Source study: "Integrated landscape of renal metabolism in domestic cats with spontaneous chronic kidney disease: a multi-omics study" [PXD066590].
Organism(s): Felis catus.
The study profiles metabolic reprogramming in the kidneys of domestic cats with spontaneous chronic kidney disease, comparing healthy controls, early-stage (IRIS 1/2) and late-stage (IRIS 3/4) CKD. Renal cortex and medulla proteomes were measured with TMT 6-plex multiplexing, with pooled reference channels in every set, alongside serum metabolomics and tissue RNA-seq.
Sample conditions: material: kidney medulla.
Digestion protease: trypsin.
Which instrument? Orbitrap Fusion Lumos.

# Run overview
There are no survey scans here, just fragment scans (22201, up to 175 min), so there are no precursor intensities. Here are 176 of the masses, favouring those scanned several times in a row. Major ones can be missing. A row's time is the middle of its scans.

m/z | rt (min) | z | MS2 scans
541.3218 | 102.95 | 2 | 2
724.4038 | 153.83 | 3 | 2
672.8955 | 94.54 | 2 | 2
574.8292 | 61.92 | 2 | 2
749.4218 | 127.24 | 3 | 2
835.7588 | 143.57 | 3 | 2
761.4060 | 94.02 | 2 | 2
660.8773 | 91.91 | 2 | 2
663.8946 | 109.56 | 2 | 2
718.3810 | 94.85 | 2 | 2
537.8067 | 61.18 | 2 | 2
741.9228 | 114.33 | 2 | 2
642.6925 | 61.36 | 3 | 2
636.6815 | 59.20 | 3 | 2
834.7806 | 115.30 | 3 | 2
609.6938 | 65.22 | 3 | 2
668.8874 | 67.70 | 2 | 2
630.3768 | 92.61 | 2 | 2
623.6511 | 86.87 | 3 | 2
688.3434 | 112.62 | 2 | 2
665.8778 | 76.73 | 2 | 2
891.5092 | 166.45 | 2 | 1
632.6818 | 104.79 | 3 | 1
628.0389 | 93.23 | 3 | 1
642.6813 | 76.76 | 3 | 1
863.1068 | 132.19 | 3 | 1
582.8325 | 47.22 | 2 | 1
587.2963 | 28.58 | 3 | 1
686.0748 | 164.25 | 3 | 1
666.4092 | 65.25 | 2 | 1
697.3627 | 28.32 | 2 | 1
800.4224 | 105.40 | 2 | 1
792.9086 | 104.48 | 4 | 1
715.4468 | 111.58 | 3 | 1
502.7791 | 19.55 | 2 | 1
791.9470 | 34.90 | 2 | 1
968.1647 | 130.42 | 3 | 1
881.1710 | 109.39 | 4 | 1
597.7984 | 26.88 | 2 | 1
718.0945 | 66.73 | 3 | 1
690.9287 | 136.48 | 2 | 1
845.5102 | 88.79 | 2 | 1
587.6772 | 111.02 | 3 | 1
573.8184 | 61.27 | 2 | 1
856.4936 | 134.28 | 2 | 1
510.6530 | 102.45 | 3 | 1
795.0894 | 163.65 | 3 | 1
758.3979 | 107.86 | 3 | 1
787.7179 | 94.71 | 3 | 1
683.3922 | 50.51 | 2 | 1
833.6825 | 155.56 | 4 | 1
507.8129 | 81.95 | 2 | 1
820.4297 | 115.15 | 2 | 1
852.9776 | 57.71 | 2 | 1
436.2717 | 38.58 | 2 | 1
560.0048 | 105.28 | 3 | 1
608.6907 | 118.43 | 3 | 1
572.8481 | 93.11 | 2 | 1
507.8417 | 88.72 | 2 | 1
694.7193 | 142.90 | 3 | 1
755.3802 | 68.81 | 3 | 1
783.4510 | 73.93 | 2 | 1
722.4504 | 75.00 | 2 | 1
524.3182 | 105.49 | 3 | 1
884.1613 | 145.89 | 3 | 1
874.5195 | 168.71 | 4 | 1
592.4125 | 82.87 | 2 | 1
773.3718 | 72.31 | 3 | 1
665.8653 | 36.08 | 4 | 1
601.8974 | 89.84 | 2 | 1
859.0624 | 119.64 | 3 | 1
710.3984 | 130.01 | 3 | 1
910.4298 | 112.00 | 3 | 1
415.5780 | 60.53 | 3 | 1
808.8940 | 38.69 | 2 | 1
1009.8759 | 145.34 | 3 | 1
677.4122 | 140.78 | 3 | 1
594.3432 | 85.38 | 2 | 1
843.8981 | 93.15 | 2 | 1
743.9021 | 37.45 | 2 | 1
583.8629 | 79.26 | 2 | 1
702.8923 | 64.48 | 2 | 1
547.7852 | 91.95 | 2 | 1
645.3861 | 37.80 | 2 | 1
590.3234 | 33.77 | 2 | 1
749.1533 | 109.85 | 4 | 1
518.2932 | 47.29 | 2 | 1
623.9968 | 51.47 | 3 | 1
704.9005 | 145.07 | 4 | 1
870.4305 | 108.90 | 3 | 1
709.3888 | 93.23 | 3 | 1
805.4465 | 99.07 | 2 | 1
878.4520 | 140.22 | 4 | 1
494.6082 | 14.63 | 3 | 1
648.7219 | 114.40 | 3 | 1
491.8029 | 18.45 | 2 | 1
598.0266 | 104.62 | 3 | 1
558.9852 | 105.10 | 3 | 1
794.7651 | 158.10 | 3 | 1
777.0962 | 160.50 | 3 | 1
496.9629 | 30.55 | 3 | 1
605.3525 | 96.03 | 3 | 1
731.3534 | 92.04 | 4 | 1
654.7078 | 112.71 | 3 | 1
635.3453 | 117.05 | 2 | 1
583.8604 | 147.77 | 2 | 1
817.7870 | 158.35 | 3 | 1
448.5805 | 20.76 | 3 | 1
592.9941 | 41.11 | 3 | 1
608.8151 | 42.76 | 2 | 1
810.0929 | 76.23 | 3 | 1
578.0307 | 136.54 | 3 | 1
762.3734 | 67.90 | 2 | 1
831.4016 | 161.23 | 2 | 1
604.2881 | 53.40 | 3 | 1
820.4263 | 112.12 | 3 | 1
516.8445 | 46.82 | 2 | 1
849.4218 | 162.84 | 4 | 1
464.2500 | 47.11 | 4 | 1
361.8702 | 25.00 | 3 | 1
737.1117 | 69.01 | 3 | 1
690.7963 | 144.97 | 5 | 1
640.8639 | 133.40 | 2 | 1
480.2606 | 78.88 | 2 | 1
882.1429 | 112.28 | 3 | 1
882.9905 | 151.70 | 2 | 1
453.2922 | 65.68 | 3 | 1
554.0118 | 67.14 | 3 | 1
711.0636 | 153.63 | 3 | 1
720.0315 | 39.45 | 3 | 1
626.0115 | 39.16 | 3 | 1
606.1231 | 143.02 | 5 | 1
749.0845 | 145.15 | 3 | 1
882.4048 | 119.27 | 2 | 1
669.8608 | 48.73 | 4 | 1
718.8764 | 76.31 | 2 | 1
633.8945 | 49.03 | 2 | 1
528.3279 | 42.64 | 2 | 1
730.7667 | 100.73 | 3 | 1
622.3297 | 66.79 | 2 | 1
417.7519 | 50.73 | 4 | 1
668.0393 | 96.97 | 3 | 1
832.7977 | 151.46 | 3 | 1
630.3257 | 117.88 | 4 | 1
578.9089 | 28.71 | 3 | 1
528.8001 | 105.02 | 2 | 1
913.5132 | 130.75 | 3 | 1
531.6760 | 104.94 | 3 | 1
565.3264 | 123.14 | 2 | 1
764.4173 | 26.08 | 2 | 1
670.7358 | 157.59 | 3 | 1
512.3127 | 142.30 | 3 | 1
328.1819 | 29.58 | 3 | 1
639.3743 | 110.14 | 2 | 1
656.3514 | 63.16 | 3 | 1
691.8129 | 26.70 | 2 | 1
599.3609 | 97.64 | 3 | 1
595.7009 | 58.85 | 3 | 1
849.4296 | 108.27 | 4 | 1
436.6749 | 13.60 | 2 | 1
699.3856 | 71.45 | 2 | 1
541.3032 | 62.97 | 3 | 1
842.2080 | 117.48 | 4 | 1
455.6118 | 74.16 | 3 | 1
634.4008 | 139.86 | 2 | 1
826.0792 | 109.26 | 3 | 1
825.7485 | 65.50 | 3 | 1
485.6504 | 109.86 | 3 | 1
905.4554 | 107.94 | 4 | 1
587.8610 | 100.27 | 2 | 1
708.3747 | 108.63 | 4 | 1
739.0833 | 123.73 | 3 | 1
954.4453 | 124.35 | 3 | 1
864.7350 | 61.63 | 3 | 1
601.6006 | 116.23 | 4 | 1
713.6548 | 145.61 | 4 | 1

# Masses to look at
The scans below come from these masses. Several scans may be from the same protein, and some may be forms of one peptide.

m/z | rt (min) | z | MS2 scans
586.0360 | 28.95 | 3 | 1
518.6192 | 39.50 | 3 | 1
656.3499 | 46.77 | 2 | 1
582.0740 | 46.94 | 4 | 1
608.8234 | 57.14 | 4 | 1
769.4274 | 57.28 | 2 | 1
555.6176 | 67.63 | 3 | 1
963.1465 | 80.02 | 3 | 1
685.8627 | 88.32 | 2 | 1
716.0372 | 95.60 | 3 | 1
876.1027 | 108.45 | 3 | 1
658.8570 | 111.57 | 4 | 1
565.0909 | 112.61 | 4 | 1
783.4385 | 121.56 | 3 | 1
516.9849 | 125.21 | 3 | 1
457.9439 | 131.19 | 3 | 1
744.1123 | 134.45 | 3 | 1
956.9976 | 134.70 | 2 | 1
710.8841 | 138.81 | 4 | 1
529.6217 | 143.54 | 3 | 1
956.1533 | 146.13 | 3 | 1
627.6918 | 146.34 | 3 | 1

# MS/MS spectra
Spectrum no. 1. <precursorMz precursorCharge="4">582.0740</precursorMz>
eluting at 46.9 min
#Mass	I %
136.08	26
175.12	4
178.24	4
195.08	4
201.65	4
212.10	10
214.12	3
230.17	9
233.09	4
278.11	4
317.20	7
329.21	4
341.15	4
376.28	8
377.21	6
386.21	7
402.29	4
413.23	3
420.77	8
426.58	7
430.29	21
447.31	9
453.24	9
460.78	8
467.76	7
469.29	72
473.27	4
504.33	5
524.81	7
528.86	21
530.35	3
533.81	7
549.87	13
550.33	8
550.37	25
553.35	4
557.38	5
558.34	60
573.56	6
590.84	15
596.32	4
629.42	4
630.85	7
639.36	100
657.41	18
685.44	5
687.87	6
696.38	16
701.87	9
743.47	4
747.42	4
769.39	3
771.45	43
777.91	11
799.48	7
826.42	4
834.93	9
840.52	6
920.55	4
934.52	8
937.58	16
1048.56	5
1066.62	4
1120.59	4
Proposed sequence: [TMT6plex]-SIQVNYNPNEPPK[TMT6plex]PNR
Assignment confidence: secure, 99%
Also possible: none in contention
Source protein: Fibrinogen C-terminal domain-containing protein (FGG, A0ABI7Z2I8)
Identified fragments: 136.08 -> immonium Y | 175.12 -> y1 | 212.10 -> int(NP) | 214.12 -> int(VN) | 230.17 -> whole tag | 278.11 -> int(NY) | 317.20 -> b1 | 341.15 -> int(PNE) | 386.21 -> y3 | 402.29 -> a2 | 420.77 -> y5²⁺ | 426.58 -> y9³⁺ | 430.29 -> b2 | 460.78 -> y6-NH3²⁺ | 469.29 -> y6²⁺ | 524.81 -> y7-H2O²⁺ | 530.35 -> a3 | 533.81 -> y7²⁺ | 558.34 -> b3 | 590.84 -> y8²⁺ | 629.42 -> a4 | 630.85 -> y9-NH3²⁺ | 639.36 -> y9²⁺ | 657.41 -> b4 | 687.87 -> y10-NH3²⁺ | 696.38 -> y10²⁺ | 743.47 -> y4 | 769.39 -> y11-NH3²⁺ | 771.45 -> b5 | 777.91 -> y11²⁺ | 826.42 -> y12-NH3²⁺ | 834.93 -> y12²⁺ | 840.52 -> y5 | 920.55 -> y6-NH3 | 934.52 -> b6 | 937.58 -> y6 | 1048.56 -> b7 | 1066.62 -> y7

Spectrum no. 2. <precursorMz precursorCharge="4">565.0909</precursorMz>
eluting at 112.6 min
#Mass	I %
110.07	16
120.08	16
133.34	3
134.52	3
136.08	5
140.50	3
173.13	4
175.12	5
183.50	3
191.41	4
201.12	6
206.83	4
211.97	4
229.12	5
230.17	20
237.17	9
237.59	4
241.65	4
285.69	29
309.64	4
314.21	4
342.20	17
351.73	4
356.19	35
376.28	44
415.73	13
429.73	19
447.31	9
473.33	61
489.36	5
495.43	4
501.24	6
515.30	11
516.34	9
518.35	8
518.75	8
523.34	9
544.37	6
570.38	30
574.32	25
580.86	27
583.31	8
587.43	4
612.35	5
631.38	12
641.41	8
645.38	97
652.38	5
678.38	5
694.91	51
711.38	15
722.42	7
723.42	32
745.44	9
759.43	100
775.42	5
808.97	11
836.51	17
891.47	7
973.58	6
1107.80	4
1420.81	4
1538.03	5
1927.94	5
Proposed sequence: [TMT6plex]-K[TMT6plex]PFSIEEVEVAPPK[TMT6plex]
Assignment confidence: secure, 99%
Also possible: none in contention
Source protein: alcohol dehydrogenase (ADH1C, A0ABI7ZWV5)
Identified fragments: 120.08 -> immonium F | 173.13 -> int(SI-CO) | 201.12 -> int(SI) | 229.12 -> int(EV) | 230.17 -> whole tag | 237.17 -> y2²⁺ | 285.69 -> y3²⁺ | 376.28 -> y1 | 473.33 -> y2 | 516.34 -> b5²⁺ | 570.38 -> y3 | 580.86 -> b6²⁺ | 587.43 -> b1 | 641.41 -> y4 | 645.38 -> b7²⁺ | 694.91 -> b8²⁺ | 759.43 -> b9²⁺ | 808.97 -> b10²⁺

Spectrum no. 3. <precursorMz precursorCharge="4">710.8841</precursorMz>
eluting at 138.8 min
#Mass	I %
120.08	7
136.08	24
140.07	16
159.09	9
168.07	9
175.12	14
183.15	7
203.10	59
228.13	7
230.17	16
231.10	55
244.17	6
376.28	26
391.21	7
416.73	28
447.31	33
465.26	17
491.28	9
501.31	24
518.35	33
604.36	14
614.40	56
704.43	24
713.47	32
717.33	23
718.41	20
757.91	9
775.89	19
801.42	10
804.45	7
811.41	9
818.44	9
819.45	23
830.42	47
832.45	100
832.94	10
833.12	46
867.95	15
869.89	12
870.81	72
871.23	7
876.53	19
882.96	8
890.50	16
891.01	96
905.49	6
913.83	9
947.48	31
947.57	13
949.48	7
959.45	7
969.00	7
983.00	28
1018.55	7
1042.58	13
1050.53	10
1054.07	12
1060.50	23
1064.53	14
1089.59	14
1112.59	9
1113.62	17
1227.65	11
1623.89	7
Proposed sequence: TEISFRPNDPK[TMT6plex]SYEAYVLNIVR
Assignment confidence: secure, 99%
Also possible: none in contention
Source protein: Sodium/potassium-transporting ATPase subunit beta (ATP1B1, A0ABI7W9M3)
Identified fragments: 120.08 -> immonium F | 136.08 -> immonium Y | 175.12 -> y1 | 203.10 -> a2 | 228.13 -> int(LN) | 230.17 -> whole tag | 231.10 -> b2 | 391.21 -> int(SFR) | 501.31 -> y4 | 614.40 -> y5 | 713.47 -> y6 | 757.91 -> b11²⁺ | 801.42 -> b12²⁺ | 833.12 -> y19³⁺ | 870.81 -> y20³⁺ | 876.53 -> y7 | 882.96 -> b13²⁺ | 891.01 -> y13²⁺ | 905.49 -> int(PK[TMT6plex]SYEA) | 913.83 -> y21³⁺ | 947.48 -> b14²⁺ | 947.57 -> y8 | 983.00 -> b15²⁺ | 1054.07 -> y16²⁺ | 1060.50 -> b9 | 1064.53 -> b16²⁺

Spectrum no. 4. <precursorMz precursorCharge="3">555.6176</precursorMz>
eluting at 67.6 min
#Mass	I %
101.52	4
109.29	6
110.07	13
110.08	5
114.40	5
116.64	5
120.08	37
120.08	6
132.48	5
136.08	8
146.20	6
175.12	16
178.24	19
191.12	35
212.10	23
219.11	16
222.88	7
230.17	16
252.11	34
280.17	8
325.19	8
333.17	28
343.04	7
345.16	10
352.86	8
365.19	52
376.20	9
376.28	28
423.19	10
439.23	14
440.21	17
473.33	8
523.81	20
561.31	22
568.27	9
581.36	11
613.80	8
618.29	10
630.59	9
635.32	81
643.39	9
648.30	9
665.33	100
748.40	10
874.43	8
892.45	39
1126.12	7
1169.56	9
Proposed sequence: NHLPVPNLDPETYR
Assignment confidence: secure, 99%
Also possible: none in contention
Source protein: sulfite oxidase (SUOX, A0ABI7ZJ66)
Identified fragments: 110.07 -> immonium H | 136.08 -> immonium Y | 175.12 -> y1 | 252.11 -> b2 | 325.19 -> int(PNL) | 333.17 -> y5²⁺ | 365.19 -> b3 | 439.23 -> y3 | 440.21 -> int(PNLD) | 561.31 -> b5 | 568.27 -> y4 | 648.30 -> y5-NH3 | 665.33 -> y5

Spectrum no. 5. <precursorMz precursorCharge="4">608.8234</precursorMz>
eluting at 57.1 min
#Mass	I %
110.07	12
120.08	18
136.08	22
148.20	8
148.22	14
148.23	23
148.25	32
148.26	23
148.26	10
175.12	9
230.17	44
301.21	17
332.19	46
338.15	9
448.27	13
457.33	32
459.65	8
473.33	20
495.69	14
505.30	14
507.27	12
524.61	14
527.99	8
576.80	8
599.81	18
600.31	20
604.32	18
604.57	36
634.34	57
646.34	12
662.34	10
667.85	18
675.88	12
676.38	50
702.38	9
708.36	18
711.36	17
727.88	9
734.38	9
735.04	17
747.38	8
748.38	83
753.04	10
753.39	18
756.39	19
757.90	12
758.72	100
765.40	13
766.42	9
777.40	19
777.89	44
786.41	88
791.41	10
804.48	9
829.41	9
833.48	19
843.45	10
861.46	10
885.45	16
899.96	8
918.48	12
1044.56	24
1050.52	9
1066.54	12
Proposed sequence: [TMT6plex]-AFGENIGYSEK[TMT6plex]DRFQGR
Assignment confidence: secure, 99%
Also possible: none in contention
Source protein: Sodium/potassium-transporting ATPase subunit beta (ATP1B1, A0ABI7W9M3)
Identified fragments: 120.08 -> immonium F | 136.08 -> immonium Y | 175.12 -> y1 | 230.17 -> whole tag | 301.21 -> b1 | 332.19 -> y5²⁺ | 448.27 -> b2 | 505.30 -> b3 | 507.27 -> y4 | 524.61 -> y11³⁺ | 600.31 -> y13³⁺ | 604.32 -> p-H2O⁴⁺ | 604.57 -> p-NH3⁴⁺ | 634.34 -> b4 | 646.34 -> y5-NH3 | 662.34 -> y15³⁺ | 667.85 -> y9-NH3²⁺ | 711.36 -> y16³⁺ | 734.38 -> b15³⁺ | 748.38 -> b5 | 753.39 -> b16³⁺ | 757.90 -> y10²⁺ | 777.40 -> y11-H2O²⁺ | 777.89 -> y11-NH3²⁺ | 786.41 -> y11²⁺ | 843.45 -> b6-H2O | 861.46 -> b6 | 885.45 -> b12²⁺ | 899.96 -> y13²⁺ | 918.48 -> b7 | 1066.54 -> y16²⁺

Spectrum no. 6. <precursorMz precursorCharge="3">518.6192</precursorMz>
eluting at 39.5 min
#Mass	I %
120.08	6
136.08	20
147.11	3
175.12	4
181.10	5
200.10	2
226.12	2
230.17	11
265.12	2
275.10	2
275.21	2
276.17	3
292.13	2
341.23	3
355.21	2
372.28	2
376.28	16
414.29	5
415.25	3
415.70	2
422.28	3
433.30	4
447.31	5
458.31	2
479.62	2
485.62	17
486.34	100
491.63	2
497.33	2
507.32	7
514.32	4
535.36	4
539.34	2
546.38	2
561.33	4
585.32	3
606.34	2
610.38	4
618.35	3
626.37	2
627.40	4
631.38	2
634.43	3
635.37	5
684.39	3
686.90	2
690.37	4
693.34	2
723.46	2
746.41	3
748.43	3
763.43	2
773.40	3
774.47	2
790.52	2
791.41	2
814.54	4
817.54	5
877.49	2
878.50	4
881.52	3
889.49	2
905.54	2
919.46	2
Proposed sequence: [TMT6plex]-ALM[Oxidation]ETQQMK[TMT6plex]
Assignment confidence: secure, 99%
Also possible: none in contention
Source protein: Fibrinogen alpha chain (FGA, A0ABI7Z0H7)
Identified fragments: 230.17 -> whole tag | 376.28 -> y1 | 414.29 -> b2 | 497.33 -> b3-CH4SO | 507.32 -> y2 | 561.33 -> b3 | 618.35 -> y3-NH3 | 626.37 -> b4-CH4SO | 635.37 -> y3 | 690.37 -> b4 | 746.41 -> y4-NH3 | 763.43 -> y4 | 773.40 -> b5-H2O | 791.41 -> b5

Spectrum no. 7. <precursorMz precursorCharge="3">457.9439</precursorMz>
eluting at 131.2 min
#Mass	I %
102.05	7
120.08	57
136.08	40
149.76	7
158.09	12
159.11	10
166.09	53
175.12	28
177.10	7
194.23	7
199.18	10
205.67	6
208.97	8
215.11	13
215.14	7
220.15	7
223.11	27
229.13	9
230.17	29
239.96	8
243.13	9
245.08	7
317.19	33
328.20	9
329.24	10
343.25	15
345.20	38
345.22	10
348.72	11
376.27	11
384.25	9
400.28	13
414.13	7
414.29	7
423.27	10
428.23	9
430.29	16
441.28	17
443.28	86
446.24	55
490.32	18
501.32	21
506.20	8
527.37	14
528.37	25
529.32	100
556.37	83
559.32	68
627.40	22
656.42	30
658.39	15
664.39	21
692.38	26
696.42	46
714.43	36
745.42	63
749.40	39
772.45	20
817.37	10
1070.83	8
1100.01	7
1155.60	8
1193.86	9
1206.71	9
Proposed sequence: [TMT6plex]-VNLASVLEAAR
Assignment confidence: secure, 99%
Also possible: none in contention
Source protein: Peroxiredoxin-like 2A (PRXL2A, A0ABI7Z931)
Identified fragments: 102.05 -> immonium E | 158.09 -> y1-NH3 | 175.12 -> y1 | 215.14 -> int(LE-CO) | 229.13 -> y2-NH3 | 230.17 -> whole tag | 243.13 -> int(LE) | 317.19 -> y3 | 329.24 -> b1 | 428.23 -> y4-H2O | 443.28 -> b2 | 446.24 -> y4 | 528.37 -> a3 | 556.37 -> b3 | 559.32 -> y5 | 627.40 -> b4 | 658.39 -> y6 | 696.42 -> b5-H2O | 714.43 -> b5 | 745.42 -> y7

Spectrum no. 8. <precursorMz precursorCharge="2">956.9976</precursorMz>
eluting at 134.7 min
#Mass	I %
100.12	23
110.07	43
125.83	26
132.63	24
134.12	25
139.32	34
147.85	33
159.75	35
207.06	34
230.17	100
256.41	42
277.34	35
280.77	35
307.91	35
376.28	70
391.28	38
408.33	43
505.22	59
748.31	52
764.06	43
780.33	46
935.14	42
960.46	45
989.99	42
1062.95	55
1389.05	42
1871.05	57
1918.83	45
Proposed sequence: [TMT6plex]-C[Carbamidomethyl]DENVLWLDYK[TMT6plex]
Assignment confidence: probable, 90%
Also possible: none in contention
Source protein: Pyruvate kinase PKM (PKM, P11979)
Identified fragments: 230.17 -> whole tag | 376.28 -> y1 | 505.22 -> b2 | 748.31 -> b4 | 960.46 -> b6

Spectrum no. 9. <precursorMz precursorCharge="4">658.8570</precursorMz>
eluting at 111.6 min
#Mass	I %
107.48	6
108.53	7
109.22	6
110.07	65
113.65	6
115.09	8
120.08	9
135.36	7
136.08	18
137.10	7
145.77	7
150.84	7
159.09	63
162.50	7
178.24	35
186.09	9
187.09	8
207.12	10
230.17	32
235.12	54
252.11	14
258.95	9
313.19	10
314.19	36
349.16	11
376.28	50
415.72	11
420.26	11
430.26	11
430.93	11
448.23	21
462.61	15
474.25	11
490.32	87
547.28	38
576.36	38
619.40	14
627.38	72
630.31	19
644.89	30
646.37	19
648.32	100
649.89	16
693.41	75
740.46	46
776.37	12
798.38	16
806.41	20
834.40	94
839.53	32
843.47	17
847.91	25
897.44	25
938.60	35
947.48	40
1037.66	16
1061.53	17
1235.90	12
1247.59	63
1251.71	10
Proposed sequence: [TMT6plex]-AMDTWLNADPHNVVVLHNK[TMT6plex]
Assignment confidence: secure, 99%
Also possible: none in contention
Source protein: Tensin 1 (TNS1, A0ABI7Y9K7)
Identified fragments: 110.07 -> immonium H | 159.09 -> immonium W | 186.09 -> int(NA) | 207.12 -> int(PH-CO) | 230.17 -> whole tag | 235.12 -> int(PH) | 252.11 -> int(HN) | 313.19 -> int(NVV) | 314.19 -> y3²⁺ | 349.16 -> int(PHN) | 376.28 -> y1 | 430.26 -> y9³⁺ | 448.23 -> int(PHNV) | 462.61 -> y10³⁺ | 490.32 -> y2 | 547.28 -> b3 | 576.36 -> y8²⁺ | 627.38 -> y3 | 630.31 -> b4-H2O | 644.89 -> y9²⁺ | 646.37 -> int(PHNVVV) | 648.32 -> b4 | 693.41 -> y10²⁺ | 740.46 -> y4 | 798.38 -> b12²⁺ | 806.41 -> a5 | 834.40 -> b5 | 839.53 -> y5 | 843.47 -> y13²⁺ | 847.91 -> b13²⁺ | 897.44 -> b14²⁺ | 938.60 -> y6 | 947.48 -> b6 | 1037.66 -> y7 | 1061.53 -> b7 | 1247.59 -> b9

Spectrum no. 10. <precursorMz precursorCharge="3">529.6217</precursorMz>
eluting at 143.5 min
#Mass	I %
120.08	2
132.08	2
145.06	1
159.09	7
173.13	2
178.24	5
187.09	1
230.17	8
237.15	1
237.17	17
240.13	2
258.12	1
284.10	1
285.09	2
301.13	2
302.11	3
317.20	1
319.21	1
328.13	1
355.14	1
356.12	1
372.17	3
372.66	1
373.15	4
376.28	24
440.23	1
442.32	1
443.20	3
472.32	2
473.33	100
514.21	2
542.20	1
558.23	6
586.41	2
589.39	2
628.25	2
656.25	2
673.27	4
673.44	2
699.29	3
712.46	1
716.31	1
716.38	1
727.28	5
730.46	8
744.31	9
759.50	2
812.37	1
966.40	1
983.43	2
Proposed sequence: WDAWNALGSLPK[TMT6plex]
Assignment confidence: secure, 99%
Also possible: none in contention
Source protein: Enoyl-CoA delta isomerase 2 (ECI2, A0ABI8A1W1)
Identified fragments: 145.06 -> int(GS) | 159.09 -> immonium W | 230.17 -> whole tag | 237.17 -> y2²⁺ | 258.12 -> int(AW) | 284.10 -> b2-H2O | 301.13 -> int(WN) | 302.11 -> b2 | 355.14 -> b3-H2O | 372.17 -> int(AWN) | 373.15 -> b3 | 376.28 -> y1 | 443.20 -> int(AWNA) | 473.33 -> y2 | 586.41 -> y3 | 656.25 -> b5-NH3 | 673.27 -> b5 | 673.44 -> y4 | 712.46 -> y5-H2O | 716.31 -> a6 | 727.28 -> b6-NH3 | 730.46 -> y5 | 744.31 -> b6 | 983.43 -> b9-H2O

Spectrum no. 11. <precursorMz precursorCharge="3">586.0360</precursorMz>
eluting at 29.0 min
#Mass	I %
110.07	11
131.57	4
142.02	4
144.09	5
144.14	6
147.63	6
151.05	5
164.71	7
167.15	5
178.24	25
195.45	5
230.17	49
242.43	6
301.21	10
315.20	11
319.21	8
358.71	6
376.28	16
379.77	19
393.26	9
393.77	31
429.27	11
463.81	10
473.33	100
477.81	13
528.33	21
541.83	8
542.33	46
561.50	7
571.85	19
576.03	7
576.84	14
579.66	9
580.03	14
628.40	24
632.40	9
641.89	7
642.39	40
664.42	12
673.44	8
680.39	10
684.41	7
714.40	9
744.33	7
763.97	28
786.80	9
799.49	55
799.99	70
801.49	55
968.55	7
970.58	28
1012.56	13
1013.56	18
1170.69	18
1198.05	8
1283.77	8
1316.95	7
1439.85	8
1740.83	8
Proposed sequence: [TMT6plex]-AQK[TMT6plex]PAESIPK[TMT6plex]
Assignment confidence: secure, 99%
Also possible: none in contention
Source protein: Protein phosphatase 1 regulatory subunit 1A (PPP1R1A, A0ABI8A379)
Identified fragments: 230.17 -> whole tag | 301.21 -> b1 | 376.28 -> y1 | 393.77 -> b3²⁺ | 429.27 -> b2 | 473.33 -> y2 | 477.81 -> b5²⁺ | 542.33 -> b6²⁺ | 576.84 -> b7-H2O²⁺ | 580.03 -> p-H2O³⁺ | 642.39 -> b8²⁺ | 664.42 -> y8²⁺ | 673.44 -> y4 | 970.58 -> y7 | 1170.69 -> b7 | 1283.77 -> b8

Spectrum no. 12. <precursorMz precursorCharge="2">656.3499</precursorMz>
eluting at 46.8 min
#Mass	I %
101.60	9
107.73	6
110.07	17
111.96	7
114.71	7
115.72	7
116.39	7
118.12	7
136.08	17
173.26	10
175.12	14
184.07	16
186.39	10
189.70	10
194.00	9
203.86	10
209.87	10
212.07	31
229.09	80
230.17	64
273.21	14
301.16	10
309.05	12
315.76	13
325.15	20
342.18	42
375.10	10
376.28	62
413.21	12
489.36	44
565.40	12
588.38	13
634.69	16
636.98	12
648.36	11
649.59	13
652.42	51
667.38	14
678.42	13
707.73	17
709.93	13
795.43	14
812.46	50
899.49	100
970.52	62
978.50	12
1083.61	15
Proposed sequence: NNLASC[Carbamidomethyl]YLK[TMT6plex]
Assignment confidence: secure, 99%
Also possible: none in contention
Source protein: Kinesin light chain (KLC4, A0ABI8AI97)
Identified fragments: 136.08 -> immonium Y | 212.07 -> b2-NH3 | 229.09 -> b2 | 230.17 -> whole tag | 325.15 -> b3-NH3 | 342.18 -> b3 | 376.28 -> y1 | 413.21 -> b4 | 489.36 -> y2 | 652.42 -> y3 | 795.43 -> y4-NH3 | 812.46 -> y4 | 899.49 -> y5 | 970.52 -> y6 | 1083.61 -> y7

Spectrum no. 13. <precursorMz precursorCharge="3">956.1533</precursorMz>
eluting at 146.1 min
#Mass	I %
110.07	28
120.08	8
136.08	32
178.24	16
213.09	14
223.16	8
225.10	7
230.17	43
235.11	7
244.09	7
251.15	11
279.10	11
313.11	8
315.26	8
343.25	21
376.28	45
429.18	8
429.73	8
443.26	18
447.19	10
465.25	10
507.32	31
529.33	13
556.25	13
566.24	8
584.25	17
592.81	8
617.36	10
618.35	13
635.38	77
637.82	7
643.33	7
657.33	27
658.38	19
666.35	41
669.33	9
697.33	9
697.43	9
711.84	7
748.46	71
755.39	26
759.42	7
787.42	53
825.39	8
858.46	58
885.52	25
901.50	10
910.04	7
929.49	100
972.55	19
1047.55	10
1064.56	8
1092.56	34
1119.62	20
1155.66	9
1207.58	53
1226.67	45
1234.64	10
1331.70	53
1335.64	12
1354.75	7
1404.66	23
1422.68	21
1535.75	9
Proposed sequence: [TMT6plex]-LWEEAAYDQSLPDFSHIQMK[TMT6plex]
Assignment confidence: secure, 99%
Also possible: none in contention
Source protein: Barttin CLCNK type accessory subunit beta (BSND, A0ABI7ZR43)
Identified fragments: 110.07 -> immonium H | 120.08 -> immonium F | 136.08 -> immonium Y | 213.09 -> int(PD) | 223.16 -> int(HI-CO) | 225.10 -> int(SH) | 230.17 -> whole tag | 235.11 -> int(AY) | 244.09 -> int(DQ) | 251.15 -> int(HI) | 279.10 -> int(YD) | 315.26 -> a1 | 343.25 -> b1 | 376.28 -> y1 | 443.26 -> y5²⁺ | 447.19 -> int(PDFS) | 507.32 -> y2 | 529.33 -> b2 | 584.25 -> int(PDFSH) | 617.36 -> y3-H2O | 618.35 -> y3-NH3 | 635.38 -> y3 | 658.38 -> b3 | 666.35 -> y9²⁺ | 697.33 -> int(PDFSHI) | 748.46 -> y4 | 759.42 -> a4 | 787.42 -> b4 | 858.46 -> b5 | 885.52 -> y5 | 901.50 -> a6 | 929.49 -> b6 | 972.55 -> y6 | 1064.56 -> a7 | 1092.56 -> b7 | 1119.62 -> y7 | 1207.58 -> b8 | 1234.64 -> y8 | 1331.70 -> y9 | 1335.64 -> b9 | 1404.66 -> b10-H2O | 1422.68 -> b10 | 1535.75 -> b11

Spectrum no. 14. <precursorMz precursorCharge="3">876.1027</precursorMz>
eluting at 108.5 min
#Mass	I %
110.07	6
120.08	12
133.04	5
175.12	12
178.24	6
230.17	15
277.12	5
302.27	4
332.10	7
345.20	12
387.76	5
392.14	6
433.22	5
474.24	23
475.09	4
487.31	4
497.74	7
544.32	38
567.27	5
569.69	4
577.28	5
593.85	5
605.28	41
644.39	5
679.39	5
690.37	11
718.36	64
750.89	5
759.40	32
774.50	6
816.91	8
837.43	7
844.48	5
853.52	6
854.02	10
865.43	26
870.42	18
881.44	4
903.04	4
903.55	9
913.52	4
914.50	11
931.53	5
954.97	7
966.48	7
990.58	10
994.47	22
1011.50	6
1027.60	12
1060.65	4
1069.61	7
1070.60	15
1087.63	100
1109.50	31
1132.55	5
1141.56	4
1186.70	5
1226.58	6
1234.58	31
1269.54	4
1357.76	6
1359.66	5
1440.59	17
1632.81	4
Proposed sequence: [TMT6plex]-DEMIFEDC[Carbamidomethyl]GNVPSEIK[TMT6plex]ER
Assignment confidence: secure, 99%
Also possible: none in contention
Source protein: Sodium/potassium-transporting ATPase subunit beta (ATP1B1, A0ABI7W9M3)
Identified fragments: 120.08 -> immonium F | 133.04 -> immonium C(cam) | 175.12 -> y1 | 230.17 -> whole tag | 277.12 -> int(FE) | 332.10 -> int(C[Carbamidomethyl]GN) | 345.20 -> b1 | 387.76 -> y4²⁺ | 392.14 -> int(FED) | 474.24 -> b2 | 487.31 -> int(K[TMT6plex]E) | 544.32 -> y7²⁺ | 577.28 -> a3 | 593.85 -> y8²⁺ | 605.28 -> b3 | 644.39 -> y3-NH3 | 679.39 -> y10²⁺ | 690.37 -> a4 | 718.36 -> b4 | 750.89 -> y11-NH3²⁺ | 759.40 -> y11²⁺ | 774.50 -> y4 | 816.91 -> y12²⁺ | 865.43 -> b5 | 870.42 -> p-NH3³⁺ | 881.44 -> y13²⁺ | 903.55 -> y5 | 913.52 -> int(PSEIK[TMT6plex]E) | 954.97 -> y14²⁺ | 966.48 -> a6 | 990.58 -> y6 | 994.47 -> b6 | 1011.50 -> y15²⁺ | 1069.61 -> y7-H2O | 1070.60 -> y7-NH3 | 1087.63 -> y7 | 1109.50 -> b7 | 1132.55 -> y17-H2O²⁺ | 1141.56 -> y17²⁺ | 1186.70 -> y8 | 1226.58 -> b17²⁺ | 1269.54 -> b8 | 1357.76 -> y10 | 1440.59 -> b10 | 1632.81 -> y12

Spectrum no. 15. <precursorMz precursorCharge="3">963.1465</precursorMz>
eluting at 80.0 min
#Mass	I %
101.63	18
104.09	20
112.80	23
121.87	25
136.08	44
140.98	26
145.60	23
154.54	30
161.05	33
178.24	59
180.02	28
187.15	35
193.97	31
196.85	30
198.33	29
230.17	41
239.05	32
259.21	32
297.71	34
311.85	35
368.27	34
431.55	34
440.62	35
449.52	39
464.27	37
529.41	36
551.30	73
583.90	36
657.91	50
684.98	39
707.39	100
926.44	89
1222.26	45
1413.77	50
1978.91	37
Proposed sequence: [TMT6plex]-AYSPYDYQPC[Carbamidomethyl]PGGPNQSFRPK[TMT6plex]
Assignment confidence: uncertain, 60%
Also possible: none in contention
Source protein: Tensin 1 (TNS1, A0ABI7Y9K7), if the peptide is right
Identified fragments: 136.08 -> immonium Y | 230.17 -> whole tag | 464.27 -> b2 | 551.30 -> b3 | 707.39 -> y11²⁺ | 926.44 -> b6 | 1413.77 -> y11

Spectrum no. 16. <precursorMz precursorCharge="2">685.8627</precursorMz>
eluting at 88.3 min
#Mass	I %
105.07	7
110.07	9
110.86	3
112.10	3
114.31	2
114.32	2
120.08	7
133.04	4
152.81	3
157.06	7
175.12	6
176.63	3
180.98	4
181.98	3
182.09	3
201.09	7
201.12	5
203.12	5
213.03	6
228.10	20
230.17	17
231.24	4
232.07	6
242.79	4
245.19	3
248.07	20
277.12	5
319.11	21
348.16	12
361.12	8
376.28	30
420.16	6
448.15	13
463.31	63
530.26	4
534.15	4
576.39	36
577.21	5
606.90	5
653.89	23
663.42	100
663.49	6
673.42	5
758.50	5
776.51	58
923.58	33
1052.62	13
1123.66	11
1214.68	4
Proposed sequence: unassigned

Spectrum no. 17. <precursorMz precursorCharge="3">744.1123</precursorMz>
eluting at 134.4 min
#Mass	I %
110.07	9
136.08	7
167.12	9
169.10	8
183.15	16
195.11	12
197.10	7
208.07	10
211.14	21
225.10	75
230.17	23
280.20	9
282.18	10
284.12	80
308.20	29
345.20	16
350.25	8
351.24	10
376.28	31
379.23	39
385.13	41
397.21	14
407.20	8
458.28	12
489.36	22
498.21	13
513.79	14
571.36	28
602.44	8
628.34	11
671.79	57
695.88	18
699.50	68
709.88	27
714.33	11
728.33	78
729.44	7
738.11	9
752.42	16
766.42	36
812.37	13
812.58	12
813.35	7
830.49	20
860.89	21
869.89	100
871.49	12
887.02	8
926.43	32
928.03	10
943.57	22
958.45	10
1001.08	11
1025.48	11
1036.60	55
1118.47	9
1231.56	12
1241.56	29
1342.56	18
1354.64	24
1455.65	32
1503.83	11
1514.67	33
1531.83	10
Proposed sequence: [TMT6plex]-DLLPSRDTQYLPLLK[TMT6plex]
Assignment confidence: secure, 99%
Also possible: none in contention
Source protein: Fibrinogen alpha chain (FGA, A0ABI7Z0H7)
Identified fragments: 136.08 -> immonium Y | 230.17 -> whole tag | 345.20 -> b1 | 350.25 -> y4²⁺ | 376.28 -> y1 | 458.28 -> b2 | 489.36 -> y2 | 513.79 -> b7²⁺ | 571.36 -> b3 | 602.44 -> y3 | 628.34 -> b9²⁺ | 699.50 -> y4 | 709.88 -> b10²⁺ | 729.44 -> y10-H2O²⁺ | 738.11 -> p-H2O³⁺ | 766.42 -> b11²⁺ | 812.58 -> y5 | 830.49 -> y12²⁺ | 871.49 -> b13²⁺ | 887.02 -> y13²⁺ | 928.03 -> b14²⁺ | 943.57 -> y14²⁺ | 1503.83 -> a11 | 1531.83 -> b11

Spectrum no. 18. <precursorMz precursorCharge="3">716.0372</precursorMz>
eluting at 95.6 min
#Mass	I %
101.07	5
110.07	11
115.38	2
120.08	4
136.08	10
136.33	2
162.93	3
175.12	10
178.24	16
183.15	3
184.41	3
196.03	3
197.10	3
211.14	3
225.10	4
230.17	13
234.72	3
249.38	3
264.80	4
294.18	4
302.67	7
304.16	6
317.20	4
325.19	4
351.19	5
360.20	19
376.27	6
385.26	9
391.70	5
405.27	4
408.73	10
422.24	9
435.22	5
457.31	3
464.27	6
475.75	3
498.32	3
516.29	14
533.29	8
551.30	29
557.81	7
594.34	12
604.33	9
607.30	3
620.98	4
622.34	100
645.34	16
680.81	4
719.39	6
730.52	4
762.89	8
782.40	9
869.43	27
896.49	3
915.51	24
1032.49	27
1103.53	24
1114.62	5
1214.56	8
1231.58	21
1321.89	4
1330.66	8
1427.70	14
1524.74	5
Proposed sequence: [TMT6plex]-SFSAPPVQAYSHEMPLR
Assignment confidence: secure, 99%
Also possible: none in contention
Source protein: Tensin 1 (TNS1, A0ABI7Y9K7)
Identified fragments: 101.07 -> immonium Q | 110.07 -> immonium H | 120.08 -> immonium F | 136.08 -> immonium Y | 175.12 -> y1 | 183.15 -> int(PL-CO) | 197.10 -> int(SH-CO) | 211.14 -> int(PL) | 225.10 -> int(SH) | 230.17 -> whole tag | 294.18 -> int(PPV) | 317.20 -> b1 | 325.19 -> int(PVQ) | 385.26 -> y3 | 391.70 -> y6²⁺ | 422.24 -> int(PPVQ) | 435.22 -> y7²⁺ | 464.27 -> b2 | 516.29 -> y4 | 533.29 -> b3-H2O | 551.30 -> b3 | 594.34 -> a4 | 604.33 -> b4-H2O | 607.30 -> y10-H2O²⁺ | 622.34 -> b4 | 645.34 -> y5 | 719.39 -> b5 | 762.89 -> y13²⁺ | 782.40 -> y6 | 869.43 -> y7 | 915.51 -> b7 | 1032.49 -> y8 | 1103.53 -> y9 | 1114.62 -> b9 | 1214.56 -> y10-NH3 | 1231.58 -> y10 | 1330.66 -> y11 | 1427.70 -> y12

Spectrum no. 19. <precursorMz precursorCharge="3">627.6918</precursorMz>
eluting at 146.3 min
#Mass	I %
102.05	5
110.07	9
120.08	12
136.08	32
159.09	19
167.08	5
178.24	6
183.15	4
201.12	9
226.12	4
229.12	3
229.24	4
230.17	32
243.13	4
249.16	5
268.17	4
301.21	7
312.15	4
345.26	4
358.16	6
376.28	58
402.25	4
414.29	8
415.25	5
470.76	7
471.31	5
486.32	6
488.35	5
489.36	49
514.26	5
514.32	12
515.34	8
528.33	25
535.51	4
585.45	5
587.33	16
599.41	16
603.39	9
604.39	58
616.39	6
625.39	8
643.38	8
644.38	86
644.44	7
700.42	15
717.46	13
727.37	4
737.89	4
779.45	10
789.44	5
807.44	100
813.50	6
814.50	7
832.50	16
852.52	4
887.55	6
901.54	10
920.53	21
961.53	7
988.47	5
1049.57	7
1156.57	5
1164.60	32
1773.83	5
Proposed sequence: [TMT6plex]-ATLEYLEDIDLK[TMT6plex]
Assignment confidence: secure, 99%
Also possible: none in contention
Source protein: Peroxiredoxin-like 2A (PRXL2A, A0ABI7Z931)
Identified fragments: 102.05 -> immonium E | 136.08 -> immonium Y | 201.12 -> int(DI-CO) | 229.12 -> int(DI) | 230.17 -> whole tag | 243.13 -> int(LE) | 301.21 -> b1 | 358.16 -> int(LED) | 376.28 -> y1 | 402.25 -> b2 | 489.36 -> y2 | 515.34 -> b3 | 604.39 -> y3 | 616.39 -> a4 | 644.38 -> b4 | 717.46 -> y4 | 779.45 -> a5 | 789.44 -> b5-H2O | 807.44 -> b5 | 832.50 -> y5 | 920.53 -> b6 | 961.53 -> y6 | 1049.57 -> b7 | 1164.60 -> b8

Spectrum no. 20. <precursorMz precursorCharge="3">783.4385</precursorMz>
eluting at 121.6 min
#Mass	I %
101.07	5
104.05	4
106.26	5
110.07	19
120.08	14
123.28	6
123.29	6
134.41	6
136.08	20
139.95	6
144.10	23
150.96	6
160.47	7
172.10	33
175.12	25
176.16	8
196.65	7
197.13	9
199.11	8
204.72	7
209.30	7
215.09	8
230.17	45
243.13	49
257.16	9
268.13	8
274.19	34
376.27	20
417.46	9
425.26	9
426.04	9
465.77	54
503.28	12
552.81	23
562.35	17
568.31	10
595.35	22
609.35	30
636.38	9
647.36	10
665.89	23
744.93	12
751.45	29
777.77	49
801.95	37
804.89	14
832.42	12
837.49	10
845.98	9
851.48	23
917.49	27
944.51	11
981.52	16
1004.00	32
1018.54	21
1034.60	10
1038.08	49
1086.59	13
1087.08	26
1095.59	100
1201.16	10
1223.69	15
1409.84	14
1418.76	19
Proposed sequence: [TMT6plex]-NNK[TMT6plex]DSSLLTGNVMELVR
Assignment confidence: secure, 99%
Also possible: none in contention
Source protein: Fibrinogen alpha chain (FGA, A0ABI7Z0H7)
Identified fragments: 104.05 -> immonium M | 175.12 -> y1 | 230.17 -> whole tag | 257.16 -> y2-NH3 | 274.19 -> y2 | 465.77 -> b4²⁺ | 552.81 -> b6²⁺ | 609.35 -> b7²⁺ | 647.36 -> y5 | 665.89 -> b8²⁺ | 744.93 -> b10²⁺ | 777.77 -> p-NH3³⁺ | 801.95 -> b11²⁺ | 851.48 -> b12²⁺ | 917.49 -> y8 | 981.52 -> b14²⁺ | 1018.54 -> y9 | 1086.59 -> b6-H2O | 1418.76 -> y13

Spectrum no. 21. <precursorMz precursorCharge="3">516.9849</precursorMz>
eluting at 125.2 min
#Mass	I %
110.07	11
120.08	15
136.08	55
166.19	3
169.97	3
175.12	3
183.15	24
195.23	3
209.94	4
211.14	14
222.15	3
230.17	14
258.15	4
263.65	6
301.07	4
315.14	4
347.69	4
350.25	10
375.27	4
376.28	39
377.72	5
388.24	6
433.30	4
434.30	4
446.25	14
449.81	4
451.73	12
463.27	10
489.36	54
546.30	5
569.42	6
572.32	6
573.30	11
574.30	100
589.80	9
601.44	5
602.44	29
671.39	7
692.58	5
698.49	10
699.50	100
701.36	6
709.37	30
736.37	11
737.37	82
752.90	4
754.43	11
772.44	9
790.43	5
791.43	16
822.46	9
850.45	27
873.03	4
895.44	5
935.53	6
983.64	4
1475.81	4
Against scan 17, the neutral mass is about 681.38 Da lighter. The peaks in common include scan 17's y1, y2, y3, y4 and y4²⁺. Shifted by that mass: scan 17's b11 to 850.45 (b5 here).
Proposed sequence: [TMT6plex]-DTQYLPLLK[TMT6plex]
Assignment confidence: secure, 99%
Also possible: none in contention
Source protein: Fibrinogen alpha chain (FGA, A0ABI7Z0H7)
Identified fragments: 136.08 -> immonium Y | 183.15 -> int(LP-CO) | 211.14 -> int(LP) | 230.17 -> whole tag | 350.25 -> y4²⁺ | 376.28 -> y1 | 446.25 -> b2 | 489.36 -> y2 | 546.30 -> a3 | 574.30 -> b3 | 602.44 -> y3 | 699.50 -> y4 | 709.37 -> a4 | 737.37 -> b4 | 822.46 -> a5 | 850.45 -> b5

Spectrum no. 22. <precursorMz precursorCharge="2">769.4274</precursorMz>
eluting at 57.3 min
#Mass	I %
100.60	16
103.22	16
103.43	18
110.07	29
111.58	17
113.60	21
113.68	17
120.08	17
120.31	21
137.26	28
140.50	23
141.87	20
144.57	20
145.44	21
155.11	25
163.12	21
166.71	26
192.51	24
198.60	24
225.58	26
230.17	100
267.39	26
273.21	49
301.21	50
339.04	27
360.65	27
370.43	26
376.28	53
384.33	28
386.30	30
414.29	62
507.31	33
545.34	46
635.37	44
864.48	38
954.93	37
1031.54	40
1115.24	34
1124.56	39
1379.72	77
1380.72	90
Relative to scan 6, the neutral mass is about 16.00 Da lighter. The peaks in common include that scan's b2, y1, y2 and y3. Shifted by that mass: scan 6's b3 to 545.34.
Proposed sequence: [TMT6plex]-ALMETQQMK[TMT6plex]
Assignment confidence: secure, 99%
Also possible: none in contention
Source protein: Fibrinogen alpha chain (FGA, A0ABI7Z0H7)
Identified fragments: 230.17 -> whole tag | 273.21 -> a1 | 301.21 -> b1 | 376.28 -> y1 | 386.30 -> a2 | 414.29 -> b2 | 507.31 -> y2 | 545.34 -> b3 | 635.37 -> y3 | 864.48 -> y5 | 1031.54 -> b7 | 1124.56 -> y7

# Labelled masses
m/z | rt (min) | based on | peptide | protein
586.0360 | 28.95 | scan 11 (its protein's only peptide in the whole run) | [TMT6plex]-AQK[TMT6plex]PAESIPK[TMT6plex] | PPP1R1A (rests on one peptide)
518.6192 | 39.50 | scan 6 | [TMT6plex]-ALM[Oxidation]ETQQMK[TMT6plex] | FGA
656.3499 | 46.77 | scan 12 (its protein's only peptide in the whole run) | NNLASC[Carbamidomethyl]YLK[TMT6plex] | KLC4 (rests on one peptide)
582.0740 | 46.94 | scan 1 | [TMT6plex]-SIQVNYNPNEPPK[TMT6plex]PNR | FGG
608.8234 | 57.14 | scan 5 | [TMT6plex]-AFGENIGYSEK[TMT6plex]DRFQGR | ATP1B1
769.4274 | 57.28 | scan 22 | [TMT6plex]-ALMETQQMK[TMT6plex] | FGA
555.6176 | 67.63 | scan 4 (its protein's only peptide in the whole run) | NHLPVPNLDPETYR | SUOX (rests on one peptide)
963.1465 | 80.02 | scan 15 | [TMT6plex]-AYSPYDYQPC[Carbamidomethyl]PGGPNQSFRPK[TMT6plex] (uncertain) | TNS1, if the peptide is right
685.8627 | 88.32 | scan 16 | not assigned | -
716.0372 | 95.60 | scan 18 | [TMT6plex]-SFSAPPVQAYSHEMPLR | TNS1
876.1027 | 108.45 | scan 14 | [TMT6plex]-DEMIFEDC[Carbamidomethyl]GNVPSEIK[TMT6plex]ER | ATP1B1
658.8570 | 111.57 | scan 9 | [TMT6plex]-AMDTWLNADPHNVVVLHNK[TMT6plex] | TNS1
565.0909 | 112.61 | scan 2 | [TMT6plex]-K[TMT6plex]PFSIEEVEVAPPK[TMT6plex] | ADH1C
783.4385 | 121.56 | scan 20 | [TMT6plex]-NNK[TMT6plex]DSSLLTGNVMELVR | FGA
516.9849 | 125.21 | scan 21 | [TMT6plex]-DTQYLPLLK[TMT6plex] | FGA
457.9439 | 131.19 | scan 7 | [TMT6plex]-VNLASVLEAAR | PRXL2A
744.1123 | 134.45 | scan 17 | [TMT6plex]-DLLPSRDTQYLPLLK[TMT6plex] | FGA
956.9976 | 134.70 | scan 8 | [TMT6plex]-C[Carbamidomethyl]DENVLWLDYK[TMT6plex] | PKM
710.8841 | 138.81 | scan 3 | TEISFRPNDPK[TMT6plex]SYEAYVLNIVR | ATP1B1
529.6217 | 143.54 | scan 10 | WDAWNALGSLPK[TMT6plex] | ECI2
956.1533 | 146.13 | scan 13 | [TMT6plex]-LWEEAAYDQSLPDFSHIQMK[TMT6plex] | BSND
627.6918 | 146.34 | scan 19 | [TMT6plex]-ATLEYLEDIDLK[TMT6plex] | PRXL2A

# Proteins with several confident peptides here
- Scans 3, 5 and 14: 3 peptides of Sodium/potassium-transporting ATPase subunit beta (ATP1B1, A0ABI7W9M3). These scans cover residues 86-107, 119-136 and 278-294 of its 303 residues.
- Scans 6, 17, 20, 21 and 22: 4 peptides of Fibrinogen alpha chain (FGA, A0ABI7Z0H7). These scans cover residues 98-114, 211-225 and 250-258 of its 901 residues.
- Scans 7 and 19: 2 peptides of Peroxiredoxin-like 2A (PRXL2A, A0ABI7Z931). These scans cover residues 98-109 and 261-271 of its 283 residues.
- Scans 9 and 18: 2 peptides of Tensin 1 (TNS1, A0ABI7Y9K7). These scans cover residues 242-260 and 1213-1229 of its 1901 residues. Scan 15 may belong here too.